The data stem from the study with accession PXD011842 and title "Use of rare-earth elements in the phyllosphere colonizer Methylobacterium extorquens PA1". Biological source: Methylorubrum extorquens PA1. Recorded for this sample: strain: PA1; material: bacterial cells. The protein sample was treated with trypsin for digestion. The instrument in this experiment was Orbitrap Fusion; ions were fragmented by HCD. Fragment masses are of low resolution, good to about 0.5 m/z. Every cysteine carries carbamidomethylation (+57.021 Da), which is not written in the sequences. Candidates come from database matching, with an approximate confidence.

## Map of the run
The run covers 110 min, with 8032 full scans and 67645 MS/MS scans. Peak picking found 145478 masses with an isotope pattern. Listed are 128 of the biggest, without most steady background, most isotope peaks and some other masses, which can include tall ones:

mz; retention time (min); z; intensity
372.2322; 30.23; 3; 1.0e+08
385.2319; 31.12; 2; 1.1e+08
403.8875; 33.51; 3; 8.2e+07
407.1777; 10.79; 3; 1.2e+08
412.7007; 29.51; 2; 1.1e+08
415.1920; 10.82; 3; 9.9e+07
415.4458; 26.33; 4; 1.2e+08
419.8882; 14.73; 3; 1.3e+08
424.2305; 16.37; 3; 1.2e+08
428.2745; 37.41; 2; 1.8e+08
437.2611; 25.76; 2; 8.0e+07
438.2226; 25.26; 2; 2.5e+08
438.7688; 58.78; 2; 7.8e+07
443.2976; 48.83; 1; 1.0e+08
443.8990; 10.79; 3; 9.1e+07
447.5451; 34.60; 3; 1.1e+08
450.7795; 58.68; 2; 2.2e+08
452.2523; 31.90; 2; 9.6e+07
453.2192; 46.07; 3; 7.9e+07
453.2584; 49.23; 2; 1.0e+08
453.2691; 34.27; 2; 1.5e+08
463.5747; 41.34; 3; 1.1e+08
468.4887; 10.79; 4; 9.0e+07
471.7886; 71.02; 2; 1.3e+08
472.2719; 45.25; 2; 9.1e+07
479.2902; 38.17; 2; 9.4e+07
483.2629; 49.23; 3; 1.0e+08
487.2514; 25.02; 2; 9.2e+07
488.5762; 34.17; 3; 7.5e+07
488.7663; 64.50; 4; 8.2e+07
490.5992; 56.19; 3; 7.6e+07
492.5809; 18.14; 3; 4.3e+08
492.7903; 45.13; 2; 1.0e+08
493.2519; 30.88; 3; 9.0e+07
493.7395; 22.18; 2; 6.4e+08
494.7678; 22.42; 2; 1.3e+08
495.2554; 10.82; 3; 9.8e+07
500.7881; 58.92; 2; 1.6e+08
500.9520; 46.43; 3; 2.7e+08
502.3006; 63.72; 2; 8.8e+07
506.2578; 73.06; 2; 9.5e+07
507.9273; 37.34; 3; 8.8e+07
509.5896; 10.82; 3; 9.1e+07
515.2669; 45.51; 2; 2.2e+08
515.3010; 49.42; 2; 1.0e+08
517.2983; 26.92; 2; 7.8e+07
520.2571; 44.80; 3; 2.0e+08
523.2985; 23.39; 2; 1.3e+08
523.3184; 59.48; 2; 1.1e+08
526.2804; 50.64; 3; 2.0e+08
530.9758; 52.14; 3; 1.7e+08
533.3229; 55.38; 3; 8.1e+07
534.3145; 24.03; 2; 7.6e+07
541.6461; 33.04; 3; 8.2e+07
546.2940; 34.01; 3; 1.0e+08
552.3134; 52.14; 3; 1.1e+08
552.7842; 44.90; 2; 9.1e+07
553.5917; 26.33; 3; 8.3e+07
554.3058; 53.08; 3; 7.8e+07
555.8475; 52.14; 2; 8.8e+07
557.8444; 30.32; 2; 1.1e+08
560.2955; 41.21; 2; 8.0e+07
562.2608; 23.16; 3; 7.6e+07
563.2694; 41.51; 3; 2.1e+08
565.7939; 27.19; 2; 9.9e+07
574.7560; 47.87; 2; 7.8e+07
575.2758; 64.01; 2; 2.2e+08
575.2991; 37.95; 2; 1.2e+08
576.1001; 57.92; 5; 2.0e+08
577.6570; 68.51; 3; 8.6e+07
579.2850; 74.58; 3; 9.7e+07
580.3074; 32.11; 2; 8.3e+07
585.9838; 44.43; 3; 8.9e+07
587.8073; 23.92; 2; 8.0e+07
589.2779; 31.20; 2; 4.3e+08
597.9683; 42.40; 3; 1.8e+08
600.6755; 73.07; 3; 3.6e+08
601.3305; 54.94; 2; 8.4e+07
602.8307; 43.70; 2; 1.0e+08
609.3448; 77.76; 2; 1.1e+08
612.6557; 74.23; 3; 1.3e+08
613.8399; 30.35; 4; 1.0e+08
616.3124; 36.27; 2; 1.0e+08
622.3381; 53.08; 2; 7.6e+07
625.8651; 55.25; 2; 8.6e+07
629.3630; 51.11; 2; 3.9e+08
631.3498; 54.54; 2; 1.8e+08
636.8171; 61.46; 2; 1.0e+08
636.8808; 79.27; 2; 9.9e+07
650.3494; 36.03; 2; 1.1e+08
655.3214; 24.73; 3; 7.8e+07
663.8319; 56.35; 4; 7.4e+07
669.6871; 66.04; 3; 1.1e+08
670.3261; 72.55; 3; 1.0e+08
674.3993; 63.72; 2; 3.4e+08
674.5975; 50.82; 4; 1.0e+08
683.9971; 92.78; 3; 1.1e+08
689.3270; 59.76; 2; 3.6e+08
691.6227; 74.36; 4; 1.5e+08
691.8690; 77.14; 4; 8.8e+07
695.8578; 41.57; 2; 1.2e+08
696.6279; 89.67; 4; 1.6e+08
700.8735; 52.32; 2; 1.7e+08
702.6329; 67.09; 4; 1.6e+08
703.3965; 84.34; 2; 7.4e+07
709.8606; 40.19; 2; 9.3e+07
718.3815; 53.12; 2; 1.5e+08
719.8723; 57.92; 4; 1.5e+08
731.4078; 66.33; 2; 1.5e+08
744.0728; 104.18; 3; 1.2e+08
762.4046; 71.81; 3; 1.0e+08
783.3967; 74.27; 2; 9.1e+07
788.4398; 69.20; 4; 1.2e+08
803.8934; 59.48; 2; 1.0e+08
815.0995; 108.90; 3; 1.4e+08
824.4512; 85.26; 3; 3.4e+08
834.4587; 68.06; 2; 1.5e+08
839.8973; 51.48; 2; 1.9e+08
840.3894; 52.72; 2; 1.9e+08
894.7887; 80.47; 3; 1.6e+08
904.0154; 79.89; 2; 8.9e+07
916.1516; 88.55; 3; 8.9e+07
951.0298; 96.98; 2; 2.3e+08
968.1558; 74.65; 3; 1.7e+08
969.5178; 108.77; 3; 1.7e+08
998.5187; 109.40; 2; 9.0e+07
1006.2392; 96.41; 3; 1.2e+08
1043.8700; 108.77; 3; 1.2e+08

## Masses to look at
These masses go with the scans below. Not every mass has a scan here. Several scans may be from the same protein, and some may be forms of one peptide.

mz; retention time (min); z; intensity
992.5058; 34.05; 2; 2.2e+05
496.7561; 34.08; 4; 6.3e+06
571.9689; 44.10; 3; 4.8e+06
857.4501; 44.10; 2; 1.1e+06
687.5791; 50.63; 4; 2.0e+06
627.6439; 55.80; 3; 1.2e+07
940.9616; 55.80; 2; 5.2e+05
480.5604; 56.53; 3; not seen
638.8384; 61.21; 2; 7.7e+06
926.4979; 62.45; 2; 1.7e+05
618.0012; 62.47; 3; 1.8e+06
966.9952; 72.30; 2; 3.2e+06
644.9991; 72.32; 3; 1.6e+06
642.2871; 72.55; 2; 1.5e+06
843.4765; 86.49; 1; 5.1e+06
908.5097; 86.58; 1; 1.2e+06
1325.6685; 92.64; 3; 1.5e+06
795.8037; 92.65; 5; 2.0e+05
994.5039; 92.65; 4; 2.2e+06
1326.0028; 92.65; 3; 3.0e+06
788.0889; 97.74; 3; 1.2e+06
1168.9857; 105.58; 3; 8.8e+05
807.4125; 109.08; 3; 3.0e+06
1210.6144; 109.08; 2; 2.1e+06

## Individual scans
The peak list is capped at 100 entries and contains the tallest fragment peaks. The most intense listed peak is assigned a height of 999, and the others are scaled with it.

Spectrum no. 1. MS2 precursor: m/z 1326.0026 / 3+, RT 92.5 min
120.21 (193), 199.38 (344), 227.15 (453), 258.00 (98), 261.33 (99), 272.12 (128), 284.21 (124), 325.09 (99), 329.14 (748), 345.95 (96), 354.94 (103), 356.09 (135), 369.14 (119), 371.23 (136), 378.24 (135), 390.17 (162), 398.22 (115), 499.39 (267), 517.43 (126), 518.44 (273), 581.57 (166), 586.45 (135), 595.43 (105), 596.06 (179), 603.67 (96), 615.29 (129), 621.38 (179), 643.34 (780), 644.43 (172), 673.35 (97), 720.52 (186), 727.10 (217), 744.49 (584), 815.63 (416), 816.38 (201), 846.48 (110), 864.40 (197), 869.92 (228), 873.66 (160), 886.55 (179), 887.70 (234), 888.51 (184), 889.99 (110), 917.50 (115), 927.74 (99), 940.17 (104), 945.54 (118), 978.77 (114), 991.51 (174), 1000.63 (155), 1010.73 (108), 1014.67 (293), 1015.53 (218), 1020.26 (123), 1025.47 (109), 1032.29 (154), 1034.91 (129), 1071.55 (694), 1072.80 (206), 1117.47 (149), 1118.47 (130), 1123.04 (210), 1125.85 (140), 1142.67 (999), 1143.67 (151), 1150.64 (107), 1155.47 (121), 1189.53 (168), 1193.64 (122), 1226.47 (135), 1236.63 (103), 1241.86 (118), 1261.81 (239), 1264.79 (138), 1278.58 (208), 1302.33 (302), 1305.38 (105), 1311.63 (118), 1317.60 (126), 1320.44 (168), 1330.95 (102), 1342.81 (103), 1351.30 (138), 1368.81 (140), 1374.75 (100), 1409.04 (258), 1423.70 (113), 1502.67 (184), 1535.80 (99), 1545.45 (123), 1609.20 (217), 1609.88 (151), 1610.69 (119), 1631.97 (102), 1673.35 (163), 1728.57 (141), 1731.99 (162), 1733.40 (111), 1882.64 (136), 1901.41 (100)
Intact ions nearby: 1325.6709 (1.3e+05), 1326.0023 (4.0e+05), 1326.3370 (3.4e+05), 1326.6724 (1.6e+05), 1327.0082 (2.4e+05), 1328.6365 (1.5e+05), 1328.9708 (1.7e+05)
Assigned peaks: 120.21 (imm. F), 199.38 (a2), 227.15 (b2), 272.12 (y2), 329.14 (y3), 499.39 (y5), 586.45 (y6), 621.38 (y14++), 643.34 (y7), 644.43 (y7 isotope), 744.49 (y8), 815.63 (y9), 886.55 (y10), 887.70 (b9), 1000.63 (b10), 1014.67 (y11), 1015.53 (y11 isotope), 1071.55 (y12), 1123.04 (b21++), 1142.67 (y13), 1143.67 (y13 isotope), 1241.86 (y14), 1317.60 (b25++), 1320.44 (precursor-H2O+++), 1342.81 (y15), 1374.75 (y28++), 1545.45 (y31++), 1631.97 (y18), 1673.35 (y34++), 1901.41 (b39++)
Proposed peptides:
1. ILFEGAQGALLDVDHGTYPFVTSSN(deam)TVAGQAATGSGLGPR (confidence 0.45)
2. ILFEGAQGALLDVDHGTYPFVTSSNTVAGQAATGSGLGPR isolated at M+1 (confidence 0.30)
From: Adenylosuccinate synthetase (purA, B7L289, Methylorubrum extorquens), if the peptide is right

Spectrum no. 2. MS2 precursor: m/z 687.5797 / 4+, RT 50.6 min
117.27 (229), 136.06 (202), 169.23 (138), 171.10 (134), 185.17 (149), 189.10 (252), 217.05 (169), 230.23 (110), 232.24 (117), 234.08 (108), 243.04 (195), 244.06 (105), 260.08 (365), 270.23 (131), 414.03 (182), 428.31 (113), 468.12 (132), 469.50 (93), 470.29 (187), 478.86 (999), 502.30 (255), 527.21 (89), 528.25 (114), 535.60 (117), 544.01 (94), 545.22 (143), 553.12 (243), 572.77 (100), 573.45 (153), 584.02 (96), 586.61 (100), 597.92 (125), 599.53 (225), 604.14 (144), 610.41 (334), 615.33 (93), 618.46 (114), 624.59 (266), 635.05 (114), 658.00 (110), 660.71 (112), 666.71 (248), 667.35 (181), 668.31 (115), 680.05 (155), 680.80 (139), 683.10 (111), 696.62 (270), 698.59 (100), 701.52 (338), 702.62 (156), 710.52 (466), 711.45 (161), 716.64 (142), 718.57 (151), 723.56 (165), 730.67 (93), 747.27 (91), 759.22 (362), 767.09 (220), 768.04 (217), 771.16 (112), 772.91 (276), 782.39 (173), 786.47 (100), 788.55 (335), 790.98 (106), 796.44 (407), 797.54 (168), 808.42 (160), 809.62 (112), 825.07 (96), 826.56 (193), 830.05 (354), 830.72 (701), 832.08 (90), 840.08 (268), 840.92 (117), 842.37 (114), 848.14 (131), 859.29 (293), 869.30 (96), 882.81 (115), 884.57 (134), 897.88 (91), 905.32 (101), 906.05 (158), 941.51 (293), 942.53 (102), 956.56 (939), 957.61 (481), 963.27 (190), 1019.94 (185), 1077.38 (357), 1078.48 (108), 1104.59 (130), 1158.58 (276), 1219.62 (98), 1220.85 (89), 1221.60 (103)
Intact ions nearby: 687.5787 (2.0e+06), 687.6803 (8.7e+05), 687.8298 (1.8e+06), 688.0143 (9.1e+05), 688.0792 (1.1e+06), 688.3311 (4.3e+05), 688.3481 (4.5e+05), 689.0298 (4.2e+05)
Assigned peaks: 136.06 (imm. Y), 232.24 (a2), 260.08 (b2), 478.86 (y9++), 502.30 (y4), 573.45 (y5), 701.52 (y6), 702.62 (y6 isotope), 710.52 (b6), 711.45 (b6 isotope), 788.55 (y7), 796.44 (y21+++), 840.08 (b14++), 956.56 (y9), 957.61 (y9 isotope), 963.27 (y17++), 1077.38 (y19++), 1158.58 (y20++)
Proposed peptides:
1. VCTAYDIDGQRFDHLPASQAAQQR (confidence 0.99)
From: Adenylosuccinate synthetase (purA, B7L289, Methylorubrum extorquens)

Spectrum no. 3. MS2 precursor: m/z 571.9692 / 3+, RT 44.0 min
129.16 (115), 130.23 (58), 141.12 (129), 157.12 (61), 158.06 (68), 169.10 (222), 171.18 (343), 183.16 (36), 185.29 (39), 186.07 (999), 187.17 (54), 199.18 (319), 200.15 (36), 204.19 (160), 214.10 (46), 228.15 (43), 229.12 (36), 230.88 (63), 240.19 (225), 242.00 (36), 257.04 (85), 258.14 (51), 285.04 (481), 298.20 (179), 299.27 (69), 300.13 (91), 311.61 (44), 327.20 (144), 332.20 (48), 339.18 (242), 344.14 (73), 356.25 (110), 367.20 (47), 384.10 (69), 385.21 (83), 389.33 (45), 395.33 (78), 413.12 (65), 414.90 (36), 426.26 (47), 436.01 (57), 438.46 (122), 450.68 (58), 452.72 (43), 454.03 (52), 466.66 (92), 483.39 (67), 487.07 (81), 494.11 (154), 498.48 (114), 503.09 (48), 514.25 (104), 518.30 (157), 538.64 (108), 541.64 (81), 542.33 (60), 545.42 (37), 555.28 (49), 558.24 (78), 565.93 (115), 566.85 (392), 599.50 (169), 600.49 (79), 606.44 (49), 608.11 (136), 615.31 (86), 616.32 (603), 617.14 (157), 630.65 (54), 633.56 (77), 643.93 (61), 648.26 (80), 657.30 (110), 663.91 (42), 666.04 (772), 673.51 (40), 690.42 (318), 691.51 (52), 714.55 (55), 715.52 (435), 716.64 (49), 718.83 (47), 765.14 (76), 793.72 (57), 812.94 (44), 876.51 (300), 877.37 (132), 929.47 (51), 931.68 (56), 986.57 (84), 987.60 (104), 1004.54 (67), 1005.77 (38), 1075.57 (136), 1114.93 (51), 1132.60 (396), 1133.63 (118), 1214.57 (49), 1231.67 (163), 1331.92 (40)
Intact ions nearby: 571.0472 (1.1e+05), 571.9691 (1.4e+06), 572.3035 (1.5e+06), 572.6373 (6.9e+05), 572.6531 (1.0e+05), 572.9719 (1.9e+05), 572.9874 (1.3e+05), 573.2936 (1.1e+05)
Assigned peaks: 129.16 (y1-H2O), 158.06 (a2), 169.10 (b2-NH3), 186.07 (b2), 204.19 (y2), 285.04 (b3), 332.20 (y3), 389.33 (y4), 483.39 (b5), 518.30 (y5), 538.64 (y10++), 541.64 (b11++), 566.85 (y11++), 615.31 (y6-H2O), 616.32 (y12++), 666.04 (y13++), 690.42 (y7), 691.51 (y7 isotope), 715.52 (y14++), 765.14 (y15++), 876.51 (y8), 877.37 (y8 isotope), 986.57 (y9-H2O), 1004.54 (y9), 1075.57 (y10), 1132.60 (y11), 1133.63 (y11 isotope), 1231.67 (y12)
Proposed peptides:
1. ANVVVVGAQWGDEGKGK (confidence 0.99)
From: Adenylosuccinate synthetase (purA, B7L289, Methylorubrum extorquens)

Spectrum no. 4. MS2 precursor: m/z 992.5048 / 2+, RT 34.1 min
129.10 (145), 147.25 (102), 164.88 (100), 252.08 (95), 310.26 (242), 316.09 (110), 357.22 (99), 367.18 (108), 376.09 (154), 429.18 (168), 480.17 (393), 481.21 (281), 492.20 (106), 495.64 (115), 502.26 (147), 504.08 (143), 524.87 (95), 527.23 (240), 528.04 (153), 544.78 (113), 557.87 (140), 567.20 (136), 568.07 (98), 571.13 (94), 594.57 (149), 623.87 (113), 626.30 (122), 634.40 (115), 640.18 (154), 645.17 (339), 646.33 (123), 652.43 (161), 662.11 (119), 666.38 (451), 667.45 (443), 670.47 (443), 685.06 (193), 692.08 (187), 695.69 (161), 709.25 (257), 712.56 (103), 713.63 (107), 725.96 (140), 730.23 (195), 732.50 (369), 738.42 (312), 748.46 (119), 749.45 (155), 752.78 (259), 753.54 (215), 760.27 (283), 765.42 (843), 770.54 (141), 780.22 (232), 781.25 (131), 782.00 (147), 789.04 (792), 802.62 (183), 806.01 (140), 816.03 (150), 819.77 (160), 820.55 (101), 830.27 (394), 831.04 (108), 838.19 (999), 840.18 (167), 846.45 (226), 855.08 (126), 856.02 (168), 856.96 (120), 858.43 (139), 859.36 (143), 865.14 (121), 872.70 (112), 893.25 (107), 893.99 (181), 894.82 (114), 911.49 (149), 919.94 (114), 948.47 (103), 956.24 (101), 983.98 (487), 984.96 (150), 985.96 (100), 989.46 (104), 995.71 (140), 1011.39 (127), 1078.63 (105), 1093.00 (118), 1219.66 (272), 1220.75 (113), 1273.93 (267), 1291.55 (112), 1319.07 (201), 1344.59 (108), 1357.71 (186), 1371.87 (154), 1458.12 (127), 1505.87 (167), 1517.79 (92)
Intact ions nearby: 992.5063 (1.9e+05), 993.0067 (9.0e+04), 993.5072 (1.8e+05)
Assigned peaks: 129.10 (y1-H2O), 147.25 (y1), 310.26 (y2), 316.09 (b3-NH3), 480.17 (y4), 527.23 (b5), 666.38 (y6), 748.46 (y7-NH3), 765.42 (y7), 838.19 (b17++), 855.08 (y17++), 983.98 (precursor-H2O++), 989.46 (b10-H2O), 1078.63 (y10), 1219.66 (b12), 1220.75 (b12 isotope), 1357.71 (b14-H2O)
Proposed peptides:
1. FQGGHNAGHTLVVGEAVYK (confidence 0.99)
From: Adenylosuccinate synthetase (purA, B7L289, Methylorubrum extorquens)

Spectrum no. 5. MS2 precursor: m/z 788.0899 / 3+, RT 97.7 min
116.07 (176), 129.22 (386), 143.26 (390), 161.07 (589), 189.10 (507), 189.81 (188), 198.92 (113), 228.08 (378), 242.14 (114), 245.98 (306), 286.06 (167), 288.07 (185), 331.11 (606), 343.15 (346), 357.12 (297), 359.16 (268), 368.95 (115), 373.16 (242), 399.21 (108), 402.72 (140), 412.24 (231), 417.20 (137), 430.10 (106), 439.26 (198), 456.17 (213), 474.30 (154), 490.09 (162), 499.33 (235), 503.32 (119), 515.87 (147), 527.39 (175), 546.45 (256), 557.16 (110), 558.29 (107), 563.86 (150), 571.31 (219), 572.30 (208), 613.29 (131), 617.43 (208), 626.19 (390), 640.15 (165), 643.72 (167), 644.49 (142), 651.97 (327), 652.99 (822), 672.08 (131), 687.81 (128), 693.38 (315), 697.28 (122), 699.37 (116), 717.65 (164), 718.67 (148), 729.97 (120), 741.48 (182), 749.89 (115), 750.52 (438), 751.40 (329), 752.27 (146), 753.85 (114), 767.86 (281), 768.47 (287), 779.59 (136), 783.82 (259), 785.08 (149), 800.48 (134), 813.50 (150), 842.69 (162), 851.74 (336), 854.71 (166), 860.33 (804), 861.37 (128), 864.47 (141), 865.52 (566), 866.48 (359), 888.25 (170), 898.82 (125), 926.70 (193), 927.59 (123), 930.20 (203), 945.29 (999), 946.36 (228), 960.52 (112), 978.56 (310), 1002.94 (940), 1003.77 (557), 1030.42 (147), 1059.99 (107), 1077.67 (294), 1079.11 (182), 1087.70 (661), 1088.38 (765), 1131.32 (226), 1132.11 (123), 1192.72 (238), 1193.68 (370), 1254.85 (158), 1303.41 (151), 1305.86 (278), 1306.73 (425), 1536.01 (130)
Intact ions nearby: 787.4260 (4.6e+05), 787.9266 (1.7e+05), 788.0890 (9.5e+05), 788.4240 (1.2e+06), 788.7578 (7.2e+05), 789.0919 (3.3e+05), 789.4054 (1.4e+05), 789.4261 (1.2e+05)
Assigned peaks: 161.07 (a2), 189.10 (b2), 359.16 (b4), 417.20 (y3), 474.30 (b5), 503.32 (a6), 546.45 (y4), 643.72 (b13++), 693.38 (y5), 717.65 (y12++), 750.52 (y6), 767.86 (y13++), 800.48 (a9), 860.33 (y15++), 865.52 (y7), 866.48 (y7 isotope), 945.29 (y17++), 960.52 (y8-H2O), 978.56 (y8), 1002.94 (y18++), 1077.67 (y9), 1087.70 (y20++), 1131.32 (y21++), 1192.72 (y10), 1305.86 (y11)
Proposed peptides:
1. TSGIDGIALTKLDVLDGFEEIR (confidence 0.99)
From: a variant or close relative of Adenylosuccinate synthetase (purA, B7L289, Methylorubrum extorquens)

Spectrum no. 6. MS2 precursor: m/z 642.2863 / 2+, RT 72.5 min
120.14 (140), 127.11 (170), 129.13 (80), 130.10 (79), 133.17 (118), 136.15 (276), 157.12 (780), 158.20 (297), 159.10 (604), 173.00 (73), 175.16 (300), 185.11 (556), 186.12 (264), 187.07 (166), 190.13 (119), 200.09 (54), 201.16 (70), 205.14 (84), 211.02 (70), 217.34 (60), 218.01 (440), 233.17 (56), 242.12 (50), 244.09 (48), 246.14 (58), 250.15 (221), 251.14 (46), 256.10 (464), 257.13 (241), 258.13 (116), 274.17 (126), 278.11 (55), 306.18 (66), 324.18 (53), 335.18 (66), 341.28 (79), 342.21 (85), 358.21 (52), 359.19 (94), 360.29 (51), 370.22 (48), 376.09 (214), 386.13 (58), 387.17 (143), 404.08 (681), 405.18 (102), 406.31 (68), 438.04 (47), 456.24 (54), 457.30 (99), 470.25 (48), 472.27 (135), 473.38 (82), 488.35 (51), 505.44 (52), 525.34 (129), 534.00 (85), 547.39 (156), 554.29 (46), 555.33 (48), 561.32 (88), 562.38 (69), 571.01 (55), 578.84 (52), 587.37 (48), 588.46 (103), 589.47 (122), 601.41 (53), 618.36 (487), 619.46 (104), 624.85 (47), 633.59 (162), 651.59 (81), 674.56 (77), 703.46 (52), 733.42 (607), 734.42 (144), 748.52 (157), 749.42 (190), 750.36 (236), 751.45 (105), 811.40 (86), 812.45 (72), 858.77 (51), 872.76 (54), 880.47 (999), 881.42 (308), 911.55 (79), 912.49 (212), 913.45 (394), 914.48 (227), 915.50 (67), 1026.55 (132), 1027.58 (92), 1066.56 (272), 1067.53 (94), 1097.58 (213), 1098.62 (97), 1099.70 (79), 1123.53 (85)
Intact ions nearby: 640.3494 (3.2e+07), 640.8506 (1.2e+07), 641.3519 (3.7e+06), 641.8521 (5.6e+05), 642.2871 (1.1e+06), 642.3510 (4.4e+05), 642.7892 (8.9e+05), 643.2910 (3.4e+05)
Assigned peaks: 120.14 (imm. F), 133.17 (a1), 157.12 (y1-H2O), 159.10 (imm. W), 175.16 (y1), 190.13 (a2), 200.09 (b2-H2O), 218.01 (b2), 274.17 (y2), 370.22 (y3-NH3), 376.09 (a3), 386.13 (b3-H2O), 387.17 (y3 or b3-NH3), 404.08 (b3), 405.18 (b3 isotope), 534.00 (y8++), 547.39 (y4), 601.41 (y5-NH3), 618.36 (y5), 619.46 (y5 isotope), 633.59 (precursor-H2O++), 733.42 (y6), 734.42 (y6 isotope), 880.47 (y7), 881.42 (y7 isotope), 1066.56 (y8), 1067.53 (y8 isotope), 1123.53 (y9)
Proposed peptides:
1. CGWFDACLVR (confidence 0.99)
From: Adenylosuccinate synthetase (purA, B7L289, Methylorubrum extorquens)

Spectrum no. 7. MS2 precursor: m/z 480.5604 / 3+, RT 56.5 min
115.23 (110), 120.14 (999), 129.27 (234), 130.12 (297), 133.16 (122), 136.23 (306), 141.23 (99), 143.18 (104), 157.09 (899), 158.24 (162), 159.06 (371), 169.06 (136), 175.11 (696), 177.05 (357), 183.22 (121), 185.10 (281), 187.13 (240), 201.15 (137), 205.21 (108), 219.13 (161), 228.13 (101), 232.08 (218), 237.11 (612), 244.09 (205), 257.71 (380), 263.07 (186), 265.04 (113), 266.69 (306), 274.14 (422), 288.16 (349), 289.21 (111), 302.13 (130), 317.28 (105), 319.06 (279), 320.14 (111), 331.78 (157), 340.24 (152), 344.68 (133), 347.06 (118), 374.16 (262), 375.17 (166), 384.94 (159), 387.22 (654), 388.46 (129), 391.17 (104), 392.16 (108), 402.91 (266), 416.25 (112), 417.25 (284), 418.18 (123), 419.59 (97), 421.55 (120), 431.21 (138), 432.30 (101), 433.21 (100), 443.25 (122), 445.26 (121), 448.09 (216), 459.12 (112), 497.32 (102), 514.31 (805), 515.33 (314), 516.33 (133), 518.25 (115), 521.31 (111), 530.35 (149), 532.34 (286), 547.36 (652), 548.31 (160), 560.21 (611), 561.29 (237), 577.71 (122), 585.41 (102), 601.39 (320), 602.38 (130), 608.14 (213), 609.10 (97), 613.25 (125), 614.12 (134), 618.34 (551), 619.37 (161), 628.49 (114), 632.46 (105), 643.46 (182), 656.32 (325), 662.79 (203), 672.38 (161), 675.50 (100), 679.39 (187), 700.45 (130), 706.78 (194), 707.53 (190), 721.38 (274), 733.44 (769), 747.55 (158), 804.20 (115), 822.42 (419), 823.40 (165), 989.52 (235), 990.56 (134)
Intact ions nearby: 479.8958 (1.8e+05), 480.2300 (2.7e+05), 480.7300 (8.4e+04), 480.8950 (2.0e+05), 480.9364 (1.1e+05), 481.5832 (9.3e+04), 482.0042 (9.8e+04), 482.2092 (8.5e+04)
Compared with scan 6, this peptide measures about 156.10 Da heavier. Shared peaks include scan 6's y1, y2, y4, y5 and y6. Moved by the same mass: scan 6's b2 to 374.16 (b3 here), b3 to 560.21 (b4 here).
Assigned peaks: 120.14 (imm. F), 157.09 (y1-H2O), 159.06 (imm. W), 175.11 (y1), 274.14 (y2), 374.16 (b3), 387.22 (y3), 547.36 (y4), 548.31 (y4 isotope), 560.21 (b4), 561.29 (b4 isotope), 618.34 (y5), 619.37 (y5 isotope), 733.44 (y6), 822.42 (b6), 823.40 (b6 isotope)
Proposed peptides:
1. RCGWFDACLVR (confidence 0.99)
From: Adenylosuccinate synthetase (purA, B7L289, Methylorubrum extorquens)

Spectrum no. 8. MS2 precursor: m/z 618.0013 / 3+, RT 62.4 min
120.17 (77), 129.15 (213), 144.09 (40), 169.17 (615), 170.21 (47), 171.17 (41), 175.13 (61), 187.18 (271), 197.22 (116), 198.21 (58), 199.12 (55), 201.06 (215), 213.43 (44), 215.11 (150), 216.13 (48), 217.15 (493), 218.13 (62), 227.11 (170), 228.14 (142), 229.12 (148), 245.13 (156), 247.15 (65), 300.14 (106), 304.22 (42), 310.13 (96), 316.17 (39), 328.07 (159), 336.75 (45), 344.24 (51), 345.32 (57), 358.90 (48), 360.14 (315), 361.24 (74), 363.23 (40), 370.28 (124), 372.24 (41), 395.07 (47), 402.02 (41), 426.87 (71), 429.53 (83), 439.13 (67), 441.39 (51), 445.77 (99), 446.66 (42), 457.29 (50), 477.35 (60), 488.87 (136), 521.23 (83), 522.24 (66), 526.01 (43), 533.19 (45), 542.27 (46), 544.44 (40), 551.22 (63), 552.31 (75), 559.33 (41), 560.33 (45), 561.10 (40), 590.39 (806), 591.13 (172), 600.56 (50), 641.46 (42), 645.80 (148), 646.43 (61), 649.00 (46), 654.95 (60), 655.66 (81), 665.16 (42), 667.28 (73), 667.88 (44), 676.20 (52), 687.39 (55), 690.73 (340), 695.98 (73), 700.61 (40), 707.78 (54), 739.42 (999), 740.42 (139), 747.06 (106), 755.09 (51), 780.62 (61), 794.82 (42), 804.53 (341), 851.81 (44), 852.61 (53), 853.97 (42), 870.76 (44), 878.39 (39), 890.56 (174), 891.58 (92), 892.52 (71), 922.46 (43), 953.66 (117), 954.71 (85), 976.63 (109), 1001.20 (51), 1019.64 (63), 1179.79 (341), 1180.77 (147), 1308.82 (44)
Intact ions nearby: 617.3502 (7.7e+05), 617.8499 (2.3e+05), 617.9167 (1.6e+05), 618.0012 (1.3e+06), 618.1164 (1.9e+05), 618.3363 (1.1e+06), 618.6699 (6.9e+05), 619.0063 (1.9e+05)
Assigned peaks: 175.13 (y1), 217.15 (a2), 227.11 (b2-H2O), 245.13 (b2), 304.22 (y2), 360.14 (b3), 361.24 (b3 isotope), 370.28 (y6++), 477.35 (y8++), 590.39 (y10++), 690.73 (y12++), 739.42 (y6), 740.42 (y6 isotope), 747.06 (y13++), 804.53 (y14++), 852.61 (y7), 953.66 (y8), 954.71 (y8 isotope), 1179.79 (y10), 1180.77 (y10 isotope), 1308.82 (y11)
Proposed peptides:
1. LMDLAEPETLPPKIER (confidence 0.99)
From: Adenylosuccinate synthetase (purA, B7L289, Methylorubrum extorquens)

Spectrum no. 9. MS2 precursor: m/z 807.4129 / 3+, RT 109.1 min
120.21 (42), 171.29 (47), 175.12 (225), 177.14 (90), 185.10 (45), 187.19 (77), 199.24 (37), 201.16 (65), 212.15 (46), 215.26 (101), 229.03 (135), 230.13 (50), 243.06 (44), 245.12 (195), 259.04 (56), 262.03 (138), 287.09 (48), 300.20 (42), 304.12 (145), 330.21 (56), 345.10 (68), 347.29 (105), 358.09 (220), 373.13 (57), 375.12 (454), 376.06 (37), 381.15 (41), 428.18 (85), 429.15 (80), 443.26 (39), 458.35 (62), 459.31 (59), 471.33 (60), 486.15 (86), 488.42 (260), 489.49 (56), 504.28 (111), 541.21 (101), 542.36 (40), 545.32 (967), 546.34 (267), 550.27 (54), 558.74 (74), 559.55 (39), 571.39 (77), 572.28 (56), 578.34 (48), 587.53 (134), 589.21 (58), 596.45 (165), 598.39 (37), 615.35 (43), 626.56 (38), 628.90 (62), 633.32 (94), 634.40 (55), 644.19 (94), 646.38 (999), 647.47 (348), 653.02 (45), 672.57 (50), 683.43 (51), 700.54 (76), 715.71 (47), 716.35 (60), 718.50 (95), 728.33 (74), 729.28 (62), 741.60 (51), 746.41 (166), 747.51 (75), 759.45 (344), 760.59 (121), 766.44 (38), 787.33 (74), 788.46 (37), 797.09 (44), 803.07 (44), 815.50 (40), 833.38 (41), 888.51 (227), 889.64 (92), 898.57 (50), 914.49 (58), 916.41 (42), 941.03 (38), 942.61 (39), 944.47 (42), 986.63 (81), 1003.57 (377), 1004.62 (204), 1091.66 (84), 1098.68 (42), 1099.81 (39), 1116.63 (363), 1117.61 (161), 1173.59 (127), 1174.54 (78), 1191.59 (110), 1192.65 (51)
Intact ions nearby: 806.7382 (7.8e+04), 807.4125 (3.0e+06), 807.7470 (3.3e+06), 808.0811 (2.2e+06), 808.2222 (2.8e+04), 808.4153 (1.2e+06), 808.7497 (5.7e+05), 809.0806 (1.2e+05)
Assigned peaks: 120.21 (imm. F), 175.12 (y1), 177.14 (a2), 245.12 (b3-NH3 or y4++), 262.03 (b3), 304.12 (y2), 375.12 (y3 or b4), 471.33 (y4-NH3), 488.42 (y4), 489.49 (y4 isotope), 504.28 (b5), 545.32 (y5), 546.34 (y5 isotope), 587.53 (b11-H2O++), 596.45 (b11++), 633.32 (b6), 646.38 (y6), 647.47 (y6 isotope), 746.41 (b7), 747.51 (b7 isotope), 759.45 (y7), 760.59 (y7 isotope), 833.38 (b8), 888.51 (y8), 889.64 (y8 isotope), 944.47 (b9-H2O), 1003.57 (y9), 1004.62 (y9 isotope), 1116.63 (y10), 1117.61 (y10 isotope), 1191.59 (b11), 1192.65 (b11 isotope)
Proposed peptides:
1. GFGLEEISEQTILDELTGIAER (confidence 0.99)
From: Adenylosuccinate synthetase (purA, B7L289, Methylorubrum extorquens)

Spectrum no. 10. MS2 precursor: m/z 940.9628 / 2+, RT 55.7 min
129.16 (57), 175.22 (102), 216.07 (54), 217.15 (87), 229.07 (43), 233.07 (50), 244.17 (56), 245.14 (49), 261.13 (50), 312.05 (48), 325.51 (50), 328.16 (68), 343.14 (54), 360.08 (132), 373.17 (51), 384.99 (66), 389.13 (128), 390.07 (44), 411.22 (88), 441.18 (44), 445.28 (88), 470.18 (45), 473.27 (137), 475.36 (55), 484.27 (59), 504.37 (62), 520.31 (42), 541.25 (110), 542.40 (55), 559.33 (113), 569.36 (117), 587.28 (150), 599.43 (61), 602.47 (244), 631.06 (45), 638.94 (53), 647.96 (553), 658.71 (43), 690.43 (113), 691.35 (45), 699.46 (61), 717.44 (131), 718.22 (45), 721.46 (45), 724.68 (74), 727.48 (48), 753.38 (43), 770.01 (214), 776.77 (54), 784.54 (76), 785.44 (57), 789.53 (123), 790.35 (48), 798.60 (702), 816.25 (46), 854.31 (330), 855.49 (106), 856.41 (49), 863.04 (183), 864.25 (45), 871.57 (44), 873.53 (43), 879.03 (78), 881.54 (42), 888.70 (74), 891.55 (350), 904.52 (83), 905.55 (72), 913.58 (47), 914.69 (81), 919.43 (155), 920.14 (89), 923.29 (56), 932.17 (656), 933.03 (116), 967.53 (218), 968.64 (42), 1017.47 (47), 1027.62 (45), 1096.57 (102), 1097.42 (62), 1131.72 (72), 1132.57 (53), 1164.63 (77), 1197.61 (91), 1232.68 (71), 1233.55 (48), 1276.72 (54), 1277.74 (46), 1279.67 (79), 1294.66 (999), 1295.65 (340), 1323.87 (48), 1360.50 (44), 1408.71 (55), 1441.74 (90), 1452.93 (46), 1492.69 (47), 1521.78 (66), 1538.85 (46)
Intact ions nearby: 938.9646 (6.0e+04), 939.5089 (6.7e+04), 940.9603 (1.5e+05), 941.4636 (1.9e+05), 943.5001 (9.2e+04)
Assigned peaks: 129.16 (a2), 175.22 (y1), 360.08 (y3), 473.27 (y4), 559.33 (a6), 569.36 (b6-H2O), 587.28 (b6), 599.43 (y10++), 602.47 (y5), 647.96 (y11++), 699.46 (y6-H2O), 717.44 (y6), 721.46 (y12++), 770.01 (y13++), 789.53 (y14-H2O++), 798.60 (y14++), 854.31 (y7), 855.49 (y7 isotope), 863.04 (y15++), 891.55 (y16++), 914.69 (b9), 932.17 (precursor-H2O++), 967.53 (y8), 968.64 (y8 isotope), 1027.62 (b10), 1096.57 (y9), 1097.42 (y9 isotope), 1164.63 (b11), 1197.61 (y10), 1276.72 (y11-H2O), 1279.67 (b12), 1294.66 (y11), 1295.65 (y11 isotope), 1408.71 (b13), 1441.74 (y12), 1538.85 (y13)
Proposed peptides:
1. VGEGPFPTELHDEIGQR (confidence 0.99)
From: Adenylosuccinate synthetase (purA, B7L289, Methylorubrum extorquens)

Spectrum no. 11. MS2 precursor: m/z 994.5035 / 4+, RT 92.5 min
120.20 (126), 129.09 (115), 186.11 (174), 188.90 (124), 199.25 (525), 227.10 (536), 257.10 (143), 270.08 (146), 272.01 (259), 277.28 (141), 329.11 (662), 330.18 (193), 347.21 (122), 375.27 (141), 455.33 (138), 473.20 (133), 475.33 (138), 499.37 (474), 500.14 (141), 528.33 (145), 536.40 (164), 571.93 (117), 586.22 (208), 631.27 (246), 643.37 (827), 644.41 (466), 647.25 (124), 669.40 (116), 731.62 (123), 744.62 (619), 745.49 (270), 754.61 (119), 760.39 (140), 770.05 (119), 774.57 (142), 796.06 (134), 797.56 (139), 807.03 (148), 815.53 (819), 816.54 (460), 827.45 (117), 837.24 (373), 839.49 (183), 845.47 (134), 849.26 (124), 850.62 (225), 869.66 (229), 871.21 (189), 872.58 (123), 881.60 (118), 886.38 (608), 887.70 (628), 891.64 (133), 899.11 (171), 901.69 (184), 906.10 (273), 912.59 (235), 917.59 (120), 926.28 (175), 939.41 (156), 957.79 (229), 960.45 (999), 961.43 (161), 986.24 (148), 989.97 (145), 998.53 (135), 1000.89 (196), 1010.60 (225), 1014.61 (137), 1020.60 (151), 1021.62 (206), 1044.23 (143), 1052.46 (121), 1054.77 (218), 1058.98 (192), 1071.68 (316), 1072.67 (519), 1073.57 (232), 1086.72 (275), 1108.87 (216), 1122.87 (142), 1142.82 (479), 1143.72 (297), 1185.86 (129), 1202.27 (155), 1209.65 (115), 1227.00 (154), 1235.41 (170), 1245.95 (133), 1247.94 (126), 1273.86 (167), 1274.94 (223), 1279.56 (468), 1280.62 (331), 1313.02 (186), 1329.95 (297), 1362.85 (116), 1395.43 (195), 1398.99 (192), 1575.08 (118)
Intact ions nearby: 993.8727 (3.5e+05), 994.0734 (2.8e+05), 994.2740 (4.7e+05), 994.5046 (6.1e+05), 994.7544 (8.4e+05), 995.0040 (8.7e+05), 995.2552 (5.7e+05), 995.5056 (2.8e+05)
Assigned peaks: 120.20 (imm. F), 199.25 (a2), 227.10 (b2), 329.11 (y3), 499.37 (y5), 536.40 (y12++), 571.93 (y13++), 586.22 (y6), 631.27 (b6), 643.37 (y7), 744.62 (y8), 745.49 (y8 isotope), 797.56 (y9-H2O), 815.53 (y9), 845.47 (y26+++), 886.38 (y10), 887.70 (b9), 1014.61 (y11), 1071.68 (y12), 1122.87 (b21++), 1142.82 (y13), 1143.72 (y13 isotope)
Proposed peptides:
1. ILFEGAQGALLDVDHGTYPFVTSSNTVAGQAATGSGLGPR (confidence 0.99)
From: Adenylosuccinate synthetase (purA, B7L289, Methylorubrum extorquens)

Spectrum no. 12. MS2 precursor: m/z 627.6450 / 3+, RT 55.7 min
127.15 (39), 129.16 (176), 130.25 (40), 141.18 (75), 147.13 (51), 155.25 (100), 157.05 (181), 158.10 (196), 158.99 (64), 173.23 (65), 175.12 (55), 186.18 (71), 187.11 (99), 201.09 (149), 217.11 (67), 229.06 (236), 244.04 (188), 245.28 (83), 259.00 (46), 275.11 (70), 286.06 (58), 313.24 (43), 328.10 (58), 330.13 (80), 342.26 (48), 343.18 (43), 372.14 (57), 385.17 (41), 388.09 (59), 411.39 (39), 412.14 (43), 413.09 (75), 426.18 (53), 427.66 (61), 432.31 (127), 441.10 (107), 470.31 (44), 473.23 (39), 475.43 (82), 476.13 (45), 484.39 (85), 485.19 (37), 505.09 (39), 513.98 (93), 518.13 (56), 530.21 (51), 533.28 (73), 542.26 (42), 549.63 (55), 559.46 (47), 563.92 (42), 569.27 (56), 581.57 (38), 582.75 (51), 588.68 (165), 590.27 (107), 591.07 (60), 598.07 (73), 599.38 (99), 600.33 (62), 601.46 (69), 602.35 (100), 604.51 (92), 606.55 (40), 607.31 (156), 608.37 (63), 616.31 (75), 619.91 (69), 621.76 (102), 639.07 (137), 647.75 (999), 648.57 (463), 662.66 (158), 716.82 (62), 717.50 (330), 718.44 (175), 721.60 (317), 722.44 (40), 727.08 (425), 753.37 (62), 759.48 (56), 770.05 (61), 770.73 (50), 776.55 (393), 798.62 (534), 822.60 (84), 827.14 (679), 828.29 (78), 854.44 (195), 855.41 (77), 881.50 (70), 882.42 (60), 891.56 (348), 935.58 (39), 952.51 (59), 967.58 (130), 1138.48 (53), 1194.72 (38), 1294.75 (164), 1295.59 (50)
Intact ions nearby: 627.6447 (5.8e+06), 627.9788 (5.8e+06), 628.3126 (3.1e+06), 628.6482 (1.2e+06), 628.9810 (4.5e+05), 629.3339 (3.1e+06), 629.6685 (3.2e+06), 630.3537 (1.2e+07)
The same neutral mass as scan 10, at another charge and at about the same time. Recurring here: that scan's y8, y10++, y11, y11++, y12++, y13++, y14++ and y16++.
Assigned peaks: 129.16 (a2), 157.05 (b2 or y1-H2O), 158.10 (y1-NH3), 175.12 (y1), 342.26 (y3-H2O), 432.31 (y11+++), 475.43 (y8-H2O++ or y12-H2O+++), 484.39 (y8++), 513.98 (y13+++), 599.38 (y10++), 602.35 (y5), 621.76 (precursor-H2O+++), 639.07 (y11-H2O++), 647.75 (y11++), 717.50 (y6), 718.44 (y6 isotope), 721.60 (y12++), 770.05 (y13++), 798.62 (y14++), 854.44 (y7), 855.41 (y7 isotope), 891.56 (y16++), 967.58 (y8), 1294.75 (y11), 1295.59 (y11 isotope)
Proposed peptides:
1. VGEGPFPTELHDEIGQR (confidence 0.99)
From: Adenylosuccinate synthetase (purA, B7L289, Methylorubrum extorquens)

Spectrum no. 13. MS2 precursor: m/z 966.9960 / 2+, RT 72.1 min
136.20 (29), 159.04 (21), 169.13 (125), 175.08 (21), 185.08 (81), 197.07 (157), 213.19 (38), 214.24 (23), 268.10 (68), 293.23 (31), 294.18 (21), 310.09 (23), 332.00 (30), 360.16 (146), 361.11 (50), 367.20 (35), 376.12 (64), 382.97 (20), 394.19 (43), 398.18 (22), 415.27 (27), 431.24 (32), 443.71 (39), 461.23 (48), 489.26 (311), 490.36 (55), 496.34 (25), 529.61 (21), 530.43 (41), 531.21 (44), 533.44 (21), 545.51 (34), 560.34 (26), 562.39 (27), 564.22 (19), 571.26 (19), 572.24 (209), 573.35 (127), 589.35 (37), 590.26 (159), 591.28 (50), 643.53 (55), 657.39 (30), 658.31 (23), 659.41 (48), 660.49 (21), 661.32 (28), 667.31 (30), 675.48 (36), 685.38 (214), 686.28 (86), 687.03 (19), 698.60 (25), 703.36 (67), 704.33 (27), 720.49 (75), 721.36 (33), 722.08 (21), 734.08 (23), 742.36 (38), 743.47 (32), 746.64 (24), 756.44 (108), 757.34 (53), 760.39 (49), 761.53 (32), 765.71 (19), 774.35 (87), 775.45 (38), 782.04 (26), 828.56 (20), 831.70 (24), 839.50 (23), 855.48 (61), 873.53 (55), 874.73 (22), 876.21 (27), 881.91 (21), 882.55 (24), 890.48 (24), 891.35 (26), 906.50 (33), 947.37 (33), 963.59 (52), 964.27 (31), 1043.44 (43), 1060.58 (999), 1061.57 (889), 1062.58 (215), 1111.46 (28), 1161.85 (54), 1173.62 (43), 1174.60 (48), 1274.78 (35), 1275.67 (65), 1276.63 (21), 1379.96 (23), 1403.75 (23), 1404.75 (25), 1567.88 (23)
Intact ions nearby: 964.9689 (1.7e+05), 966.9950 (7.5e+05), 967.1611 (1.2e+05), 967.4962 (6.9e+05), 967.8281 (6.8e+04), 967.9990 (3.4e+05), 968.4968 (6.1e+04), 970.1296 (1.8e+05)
Assigned peaks: 136.20 (imm. Y), 159.04 (imm. W), 175.08 (y1), 268.10 (b3), 367.20 (b4), 530.43 (b5), 659.41 (b6), 660.49 (b6 isotope), 703.36 (y8-NH3), 704.33 (y8-NH3 isotope), 720.49 (y8), 721.36 (y8 isotope), 742.36 (b7-H2O), 760.39 (b7), 855.48 (b8-H2O), 873.53 (b8), 874.73 (b8 isotope), 906.50 (y9), 963.59 (y10), 1060.58 (y11), 1173.62 (y12), 1274.78 (y13), 1403.75 (y14), 1404.75 (y14 isotope)
Proposed peptides:
1. AVPVYETIPGWSGTTAGAR (confidence 0.99)
From: Adenylosuccinate synthetase (purA, B7L289, Methylorubrum extorquens)

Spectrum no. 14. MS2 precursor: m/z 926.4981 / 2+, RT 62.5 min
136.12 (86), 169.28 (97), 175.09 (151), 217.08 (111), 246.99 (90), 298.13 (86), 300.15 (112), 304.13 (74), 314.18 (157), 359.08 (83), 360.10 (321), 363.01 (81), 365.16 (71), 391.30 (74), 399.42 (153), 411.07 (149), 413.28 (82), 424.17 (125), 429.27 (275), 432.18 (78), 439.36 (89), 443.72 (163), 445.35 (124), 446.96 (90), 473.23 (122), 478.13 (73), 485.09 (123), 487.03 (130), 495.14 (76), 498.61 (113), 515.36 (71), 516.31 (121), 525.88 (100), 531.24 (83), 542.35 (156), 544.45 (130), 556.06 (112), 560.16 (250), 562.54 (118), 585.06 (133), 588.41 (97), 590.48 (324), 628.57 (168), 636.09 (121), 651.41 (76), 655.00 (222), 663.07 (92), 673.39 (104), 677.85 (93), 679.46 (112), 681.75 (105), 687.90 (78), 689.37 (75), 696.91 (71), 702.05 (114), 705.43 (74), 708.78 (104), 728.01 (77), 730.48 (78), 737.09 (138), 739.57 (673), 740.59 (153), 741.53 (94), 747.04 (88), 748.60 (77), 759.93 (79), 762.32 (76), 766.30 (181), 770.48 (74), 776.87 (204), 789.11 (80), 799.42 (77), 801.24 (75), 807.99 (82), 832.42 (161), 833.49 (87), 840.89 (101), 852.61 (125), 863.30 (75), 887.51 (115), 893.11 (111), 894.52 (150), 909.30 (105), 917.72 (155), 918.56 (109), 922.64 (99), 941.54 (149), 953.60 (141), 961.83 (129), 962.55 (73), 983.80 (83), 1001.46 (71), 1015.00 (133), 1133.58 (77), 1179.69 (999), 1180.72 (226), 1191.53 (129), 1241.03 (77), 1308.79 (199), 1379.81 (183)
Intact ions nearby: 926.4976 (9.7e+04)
Same neutral mass as scan 8, in a different charge state and at about the same time. Recurring here: that scan's y2, y6, y7, y8, y10, y10++, y11 and y13++.
Assigned peaks: 175.09 (y1), 217.08 (a2), 304.13 (y2), 360.10 (b3), 445.35 (a4), 473.23 (b4), 516.31 (a5), 544.45 (b5), 590.48 (y10++), 655.00 (y11++), 673.39 (b6), 739.57 (y6), 740.59 (y6 isotope), 747.04 (y13++), 770.48 (b7), 852.61 (y7), 917.72 (precursor-H2O++), 953.60 (y8), 1179.69 (y10), 1180.72 (y10 isotope), 1308.79 (y11), 1379.81 (y12)
Proposed peptides:
1. LMDLAEPETLPPKIER (confidence 0.99)
From: Adenylosuccinate synthetase (purA, B7L289, Methylorubrum extorquens)

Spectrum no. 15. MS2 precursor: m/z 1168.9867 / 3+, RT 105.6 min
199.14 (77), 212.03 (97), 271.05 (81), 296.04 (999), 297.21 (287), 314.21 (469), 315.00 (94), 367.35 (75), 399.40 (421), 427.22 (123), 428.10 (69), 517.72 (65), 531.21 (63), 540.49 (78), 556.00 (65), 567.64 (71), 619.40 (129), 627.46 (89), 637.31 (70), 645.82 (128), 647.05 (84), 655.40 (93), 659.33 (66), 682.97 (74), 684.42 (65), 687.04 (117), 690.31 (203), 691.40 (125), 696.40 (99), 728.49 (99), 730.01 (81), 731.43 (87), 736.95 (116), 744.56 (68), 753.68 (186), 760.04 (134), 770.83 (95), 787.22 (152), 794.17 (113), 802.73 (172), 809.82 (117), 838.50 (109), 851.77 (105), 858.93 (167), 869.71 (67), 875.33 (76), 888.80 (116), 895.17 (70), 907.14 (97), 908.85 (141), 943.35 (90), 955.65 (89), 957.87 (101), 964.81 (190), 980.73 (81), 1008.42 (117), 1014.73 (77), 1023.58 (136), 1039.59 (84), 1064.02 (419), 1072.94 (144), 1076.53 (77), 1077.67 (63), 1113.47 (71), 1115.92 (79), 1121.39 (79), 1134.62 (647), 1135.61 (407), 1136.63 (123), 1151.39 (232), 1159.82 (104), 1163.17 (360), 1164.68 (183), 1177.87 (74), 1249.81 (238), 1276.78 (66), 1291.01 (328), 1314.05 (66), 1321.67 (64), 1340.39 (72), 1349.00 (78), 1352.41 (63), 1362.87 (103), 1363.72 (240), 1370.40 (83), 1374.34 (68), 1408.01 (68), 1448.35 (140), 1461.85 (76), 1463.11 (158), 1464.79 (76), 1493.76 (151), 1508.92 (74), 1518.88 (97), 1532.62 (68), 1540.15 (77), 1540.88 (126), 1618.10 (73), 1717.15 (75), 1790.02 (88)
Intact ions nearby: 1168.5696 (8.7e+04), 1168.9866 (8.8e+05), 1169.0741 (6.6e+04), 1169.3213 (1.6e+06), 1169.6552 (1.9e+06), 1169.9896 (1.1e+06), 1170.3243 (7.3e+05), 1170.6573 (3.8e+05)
Assigned peaks: 314.21 (b3), 399.40 (a4), 427.22 (b4), 619.40 (y5), 690.31 (y6), 731.43 (y13++), 802.73 (b16++), 838.50 (a9), 858.93 (b17++), 895.17 (y17++), 1134.62 (y10), 1135.61 (y10 isotope), 1163.17 (precursor-H2O+++), 1249.81 (y11), 1362.87 (y12), 1461.85 (y13), 1540.15 (y30++), 1618.10 (y15), 1717.15 (b17)
Proposed peptides:
1. LSLLPSGVVRPNTLGVIGNGVVLDPYALASEIDR (confidence 0.90)
From: Adenylosuccinate synthetase (purA, B7L289, Methylorubrum extorquens)

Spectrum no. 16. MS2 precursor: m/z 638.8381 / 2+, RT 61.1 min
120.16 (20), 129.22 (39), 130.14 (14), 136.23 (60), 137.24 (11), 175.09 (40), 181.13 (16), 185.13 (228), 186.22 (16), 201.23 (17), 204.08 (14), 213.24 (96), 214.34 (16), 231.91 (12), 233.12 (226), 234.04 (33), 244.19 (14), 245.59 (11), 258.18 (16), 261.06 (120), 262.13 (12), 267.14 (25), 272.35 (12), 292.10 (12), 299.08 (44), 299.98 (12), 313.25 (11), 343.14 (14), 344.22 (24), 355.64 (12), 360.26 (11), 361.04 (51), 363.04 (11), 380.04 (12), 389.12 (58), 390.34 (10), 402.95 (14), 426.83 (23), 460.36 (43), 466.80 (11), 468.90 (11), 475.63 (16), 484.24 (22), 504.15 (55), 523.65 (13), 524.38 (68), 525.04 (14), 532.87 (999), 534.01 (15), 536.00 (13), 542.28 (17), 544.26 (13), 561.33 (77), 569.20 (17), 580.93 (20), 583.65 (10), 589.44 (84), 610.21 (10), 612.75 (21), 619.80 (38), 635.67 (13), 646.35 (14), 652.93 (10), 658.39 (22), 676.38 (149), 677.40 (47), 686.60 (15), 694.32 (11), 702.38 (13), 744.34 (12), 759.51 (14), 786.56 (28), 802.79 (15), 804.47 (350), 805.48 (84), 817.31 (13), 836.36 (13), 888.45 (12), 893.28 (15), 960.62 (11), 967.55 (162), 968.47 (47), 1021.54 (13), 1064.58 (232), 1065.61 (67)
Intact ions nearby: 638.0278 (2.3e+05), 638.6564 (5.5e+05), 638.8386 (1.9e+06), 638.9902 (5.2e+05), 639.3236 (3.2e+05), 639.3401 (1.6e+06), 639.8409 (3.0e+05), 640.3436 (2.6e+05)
Assigned peaks: 136.23 (imm. Y), 175.09 (y1), 185.13 (a2), 213.24 (b2), 344.22 (y2-NH3), 460.36 (y3), 484.24 (y7++), 532.87 (y8++), 561.33 (y4), 589.44 (y9++), 658.39 (y5-H2O), 676.38 (y5), 677.40 (y5 isotope), 786.56 (y6-H2O), 804.47 (y6), 805.48 (y6 isotope), 967.55 (y7), 968.47 (y7 isotope), 1064.58 (y8), 1065.61 (y8 isotope)
Proposed peptides:
1. VLPYQDTVWR (confidence 0.99)
From: Adenylosuccinate synthetase (purA, B7L289, Methylorubrum extorquens)

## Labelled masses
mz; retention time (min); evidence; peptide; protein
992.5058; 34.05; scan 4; FQGGHNAGHTLVVGEAVYK; purA
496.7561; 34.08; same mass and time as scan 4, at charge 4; FQGGHNAGHTLVVGEAVYK; purA
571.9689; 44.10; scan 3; ANVVVVGAQWGDEGKGK; purA
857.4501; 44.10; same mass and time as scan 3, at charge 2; ANVVVVGAQWGDEGKGK; purA
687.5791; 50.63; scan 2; VCTAYDIDGQRFDHLPASQAAQQR; purA
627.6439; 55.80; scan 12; VGEGPFPTELHDEIGQR; purA
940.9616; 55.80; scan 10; VGEGPFPTELHDEIGQR; purA
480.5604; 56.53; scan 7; RCGWFDACLVR; purA
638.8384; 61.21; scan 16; VLPYQDTVWR; purA
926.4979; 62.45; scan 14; LMDLAEPETLPPKIER; purA
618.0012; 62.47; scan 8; LMDLAEPETLPPKIER; purA
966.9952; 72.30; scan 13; AVPVYETIPGWSGTTAGAR; purA
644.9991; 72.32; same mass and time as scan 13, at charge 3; AVPVYETIPGWSGTTAGAR; purA
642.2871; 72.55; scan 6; CGWFDACLVR; purA
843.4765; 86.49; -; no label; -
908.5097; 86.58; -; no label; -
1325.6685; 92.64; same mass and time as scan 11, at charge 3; ILFEGAQGALLDVDHGTYPFVTSSNTVAGQAATGSGLGPR; purA
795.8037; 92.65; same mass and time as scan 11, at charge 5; ILFEGAQGALLDVDHGTYPFVTSSNTVAGQAATGSGLGPR; purA
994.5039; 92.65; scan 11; ILFEGAQGALLDVDHGTYPFVTSSNTVAGQAATGSGLGPR; purA
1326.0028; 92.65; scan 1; ILFEGAQGALLDVDHGTYPFVTSSN(deam)TVAGQAATGSGLGPR (only a guess); purA, if the peptide is right
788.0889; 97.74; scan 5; TSGIDGIALTKLDVLDGFEEIR; a variant or close relative of purA
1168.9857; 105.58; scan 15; LSLLPSGVVRPNTLGVIGNGVVLDPYALASEIDR; purA
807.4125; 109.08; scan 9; GFGLEEISEQTILDELTGIAER; purA
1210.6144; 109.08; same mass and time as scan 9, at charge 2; GFGLEEISEQTILDELTGIAER; purA

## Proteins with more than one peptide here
- Scans 2, 3, 4, 5, 6, 7, 8, 9, 10, 11, 12, 13, 14, 15 and 16: 13 peptides of Adenylosuccinate synthetase (purA, B7L289, Methylorubrum extorquens) or of its close relatives. Scan 1 may belong here too.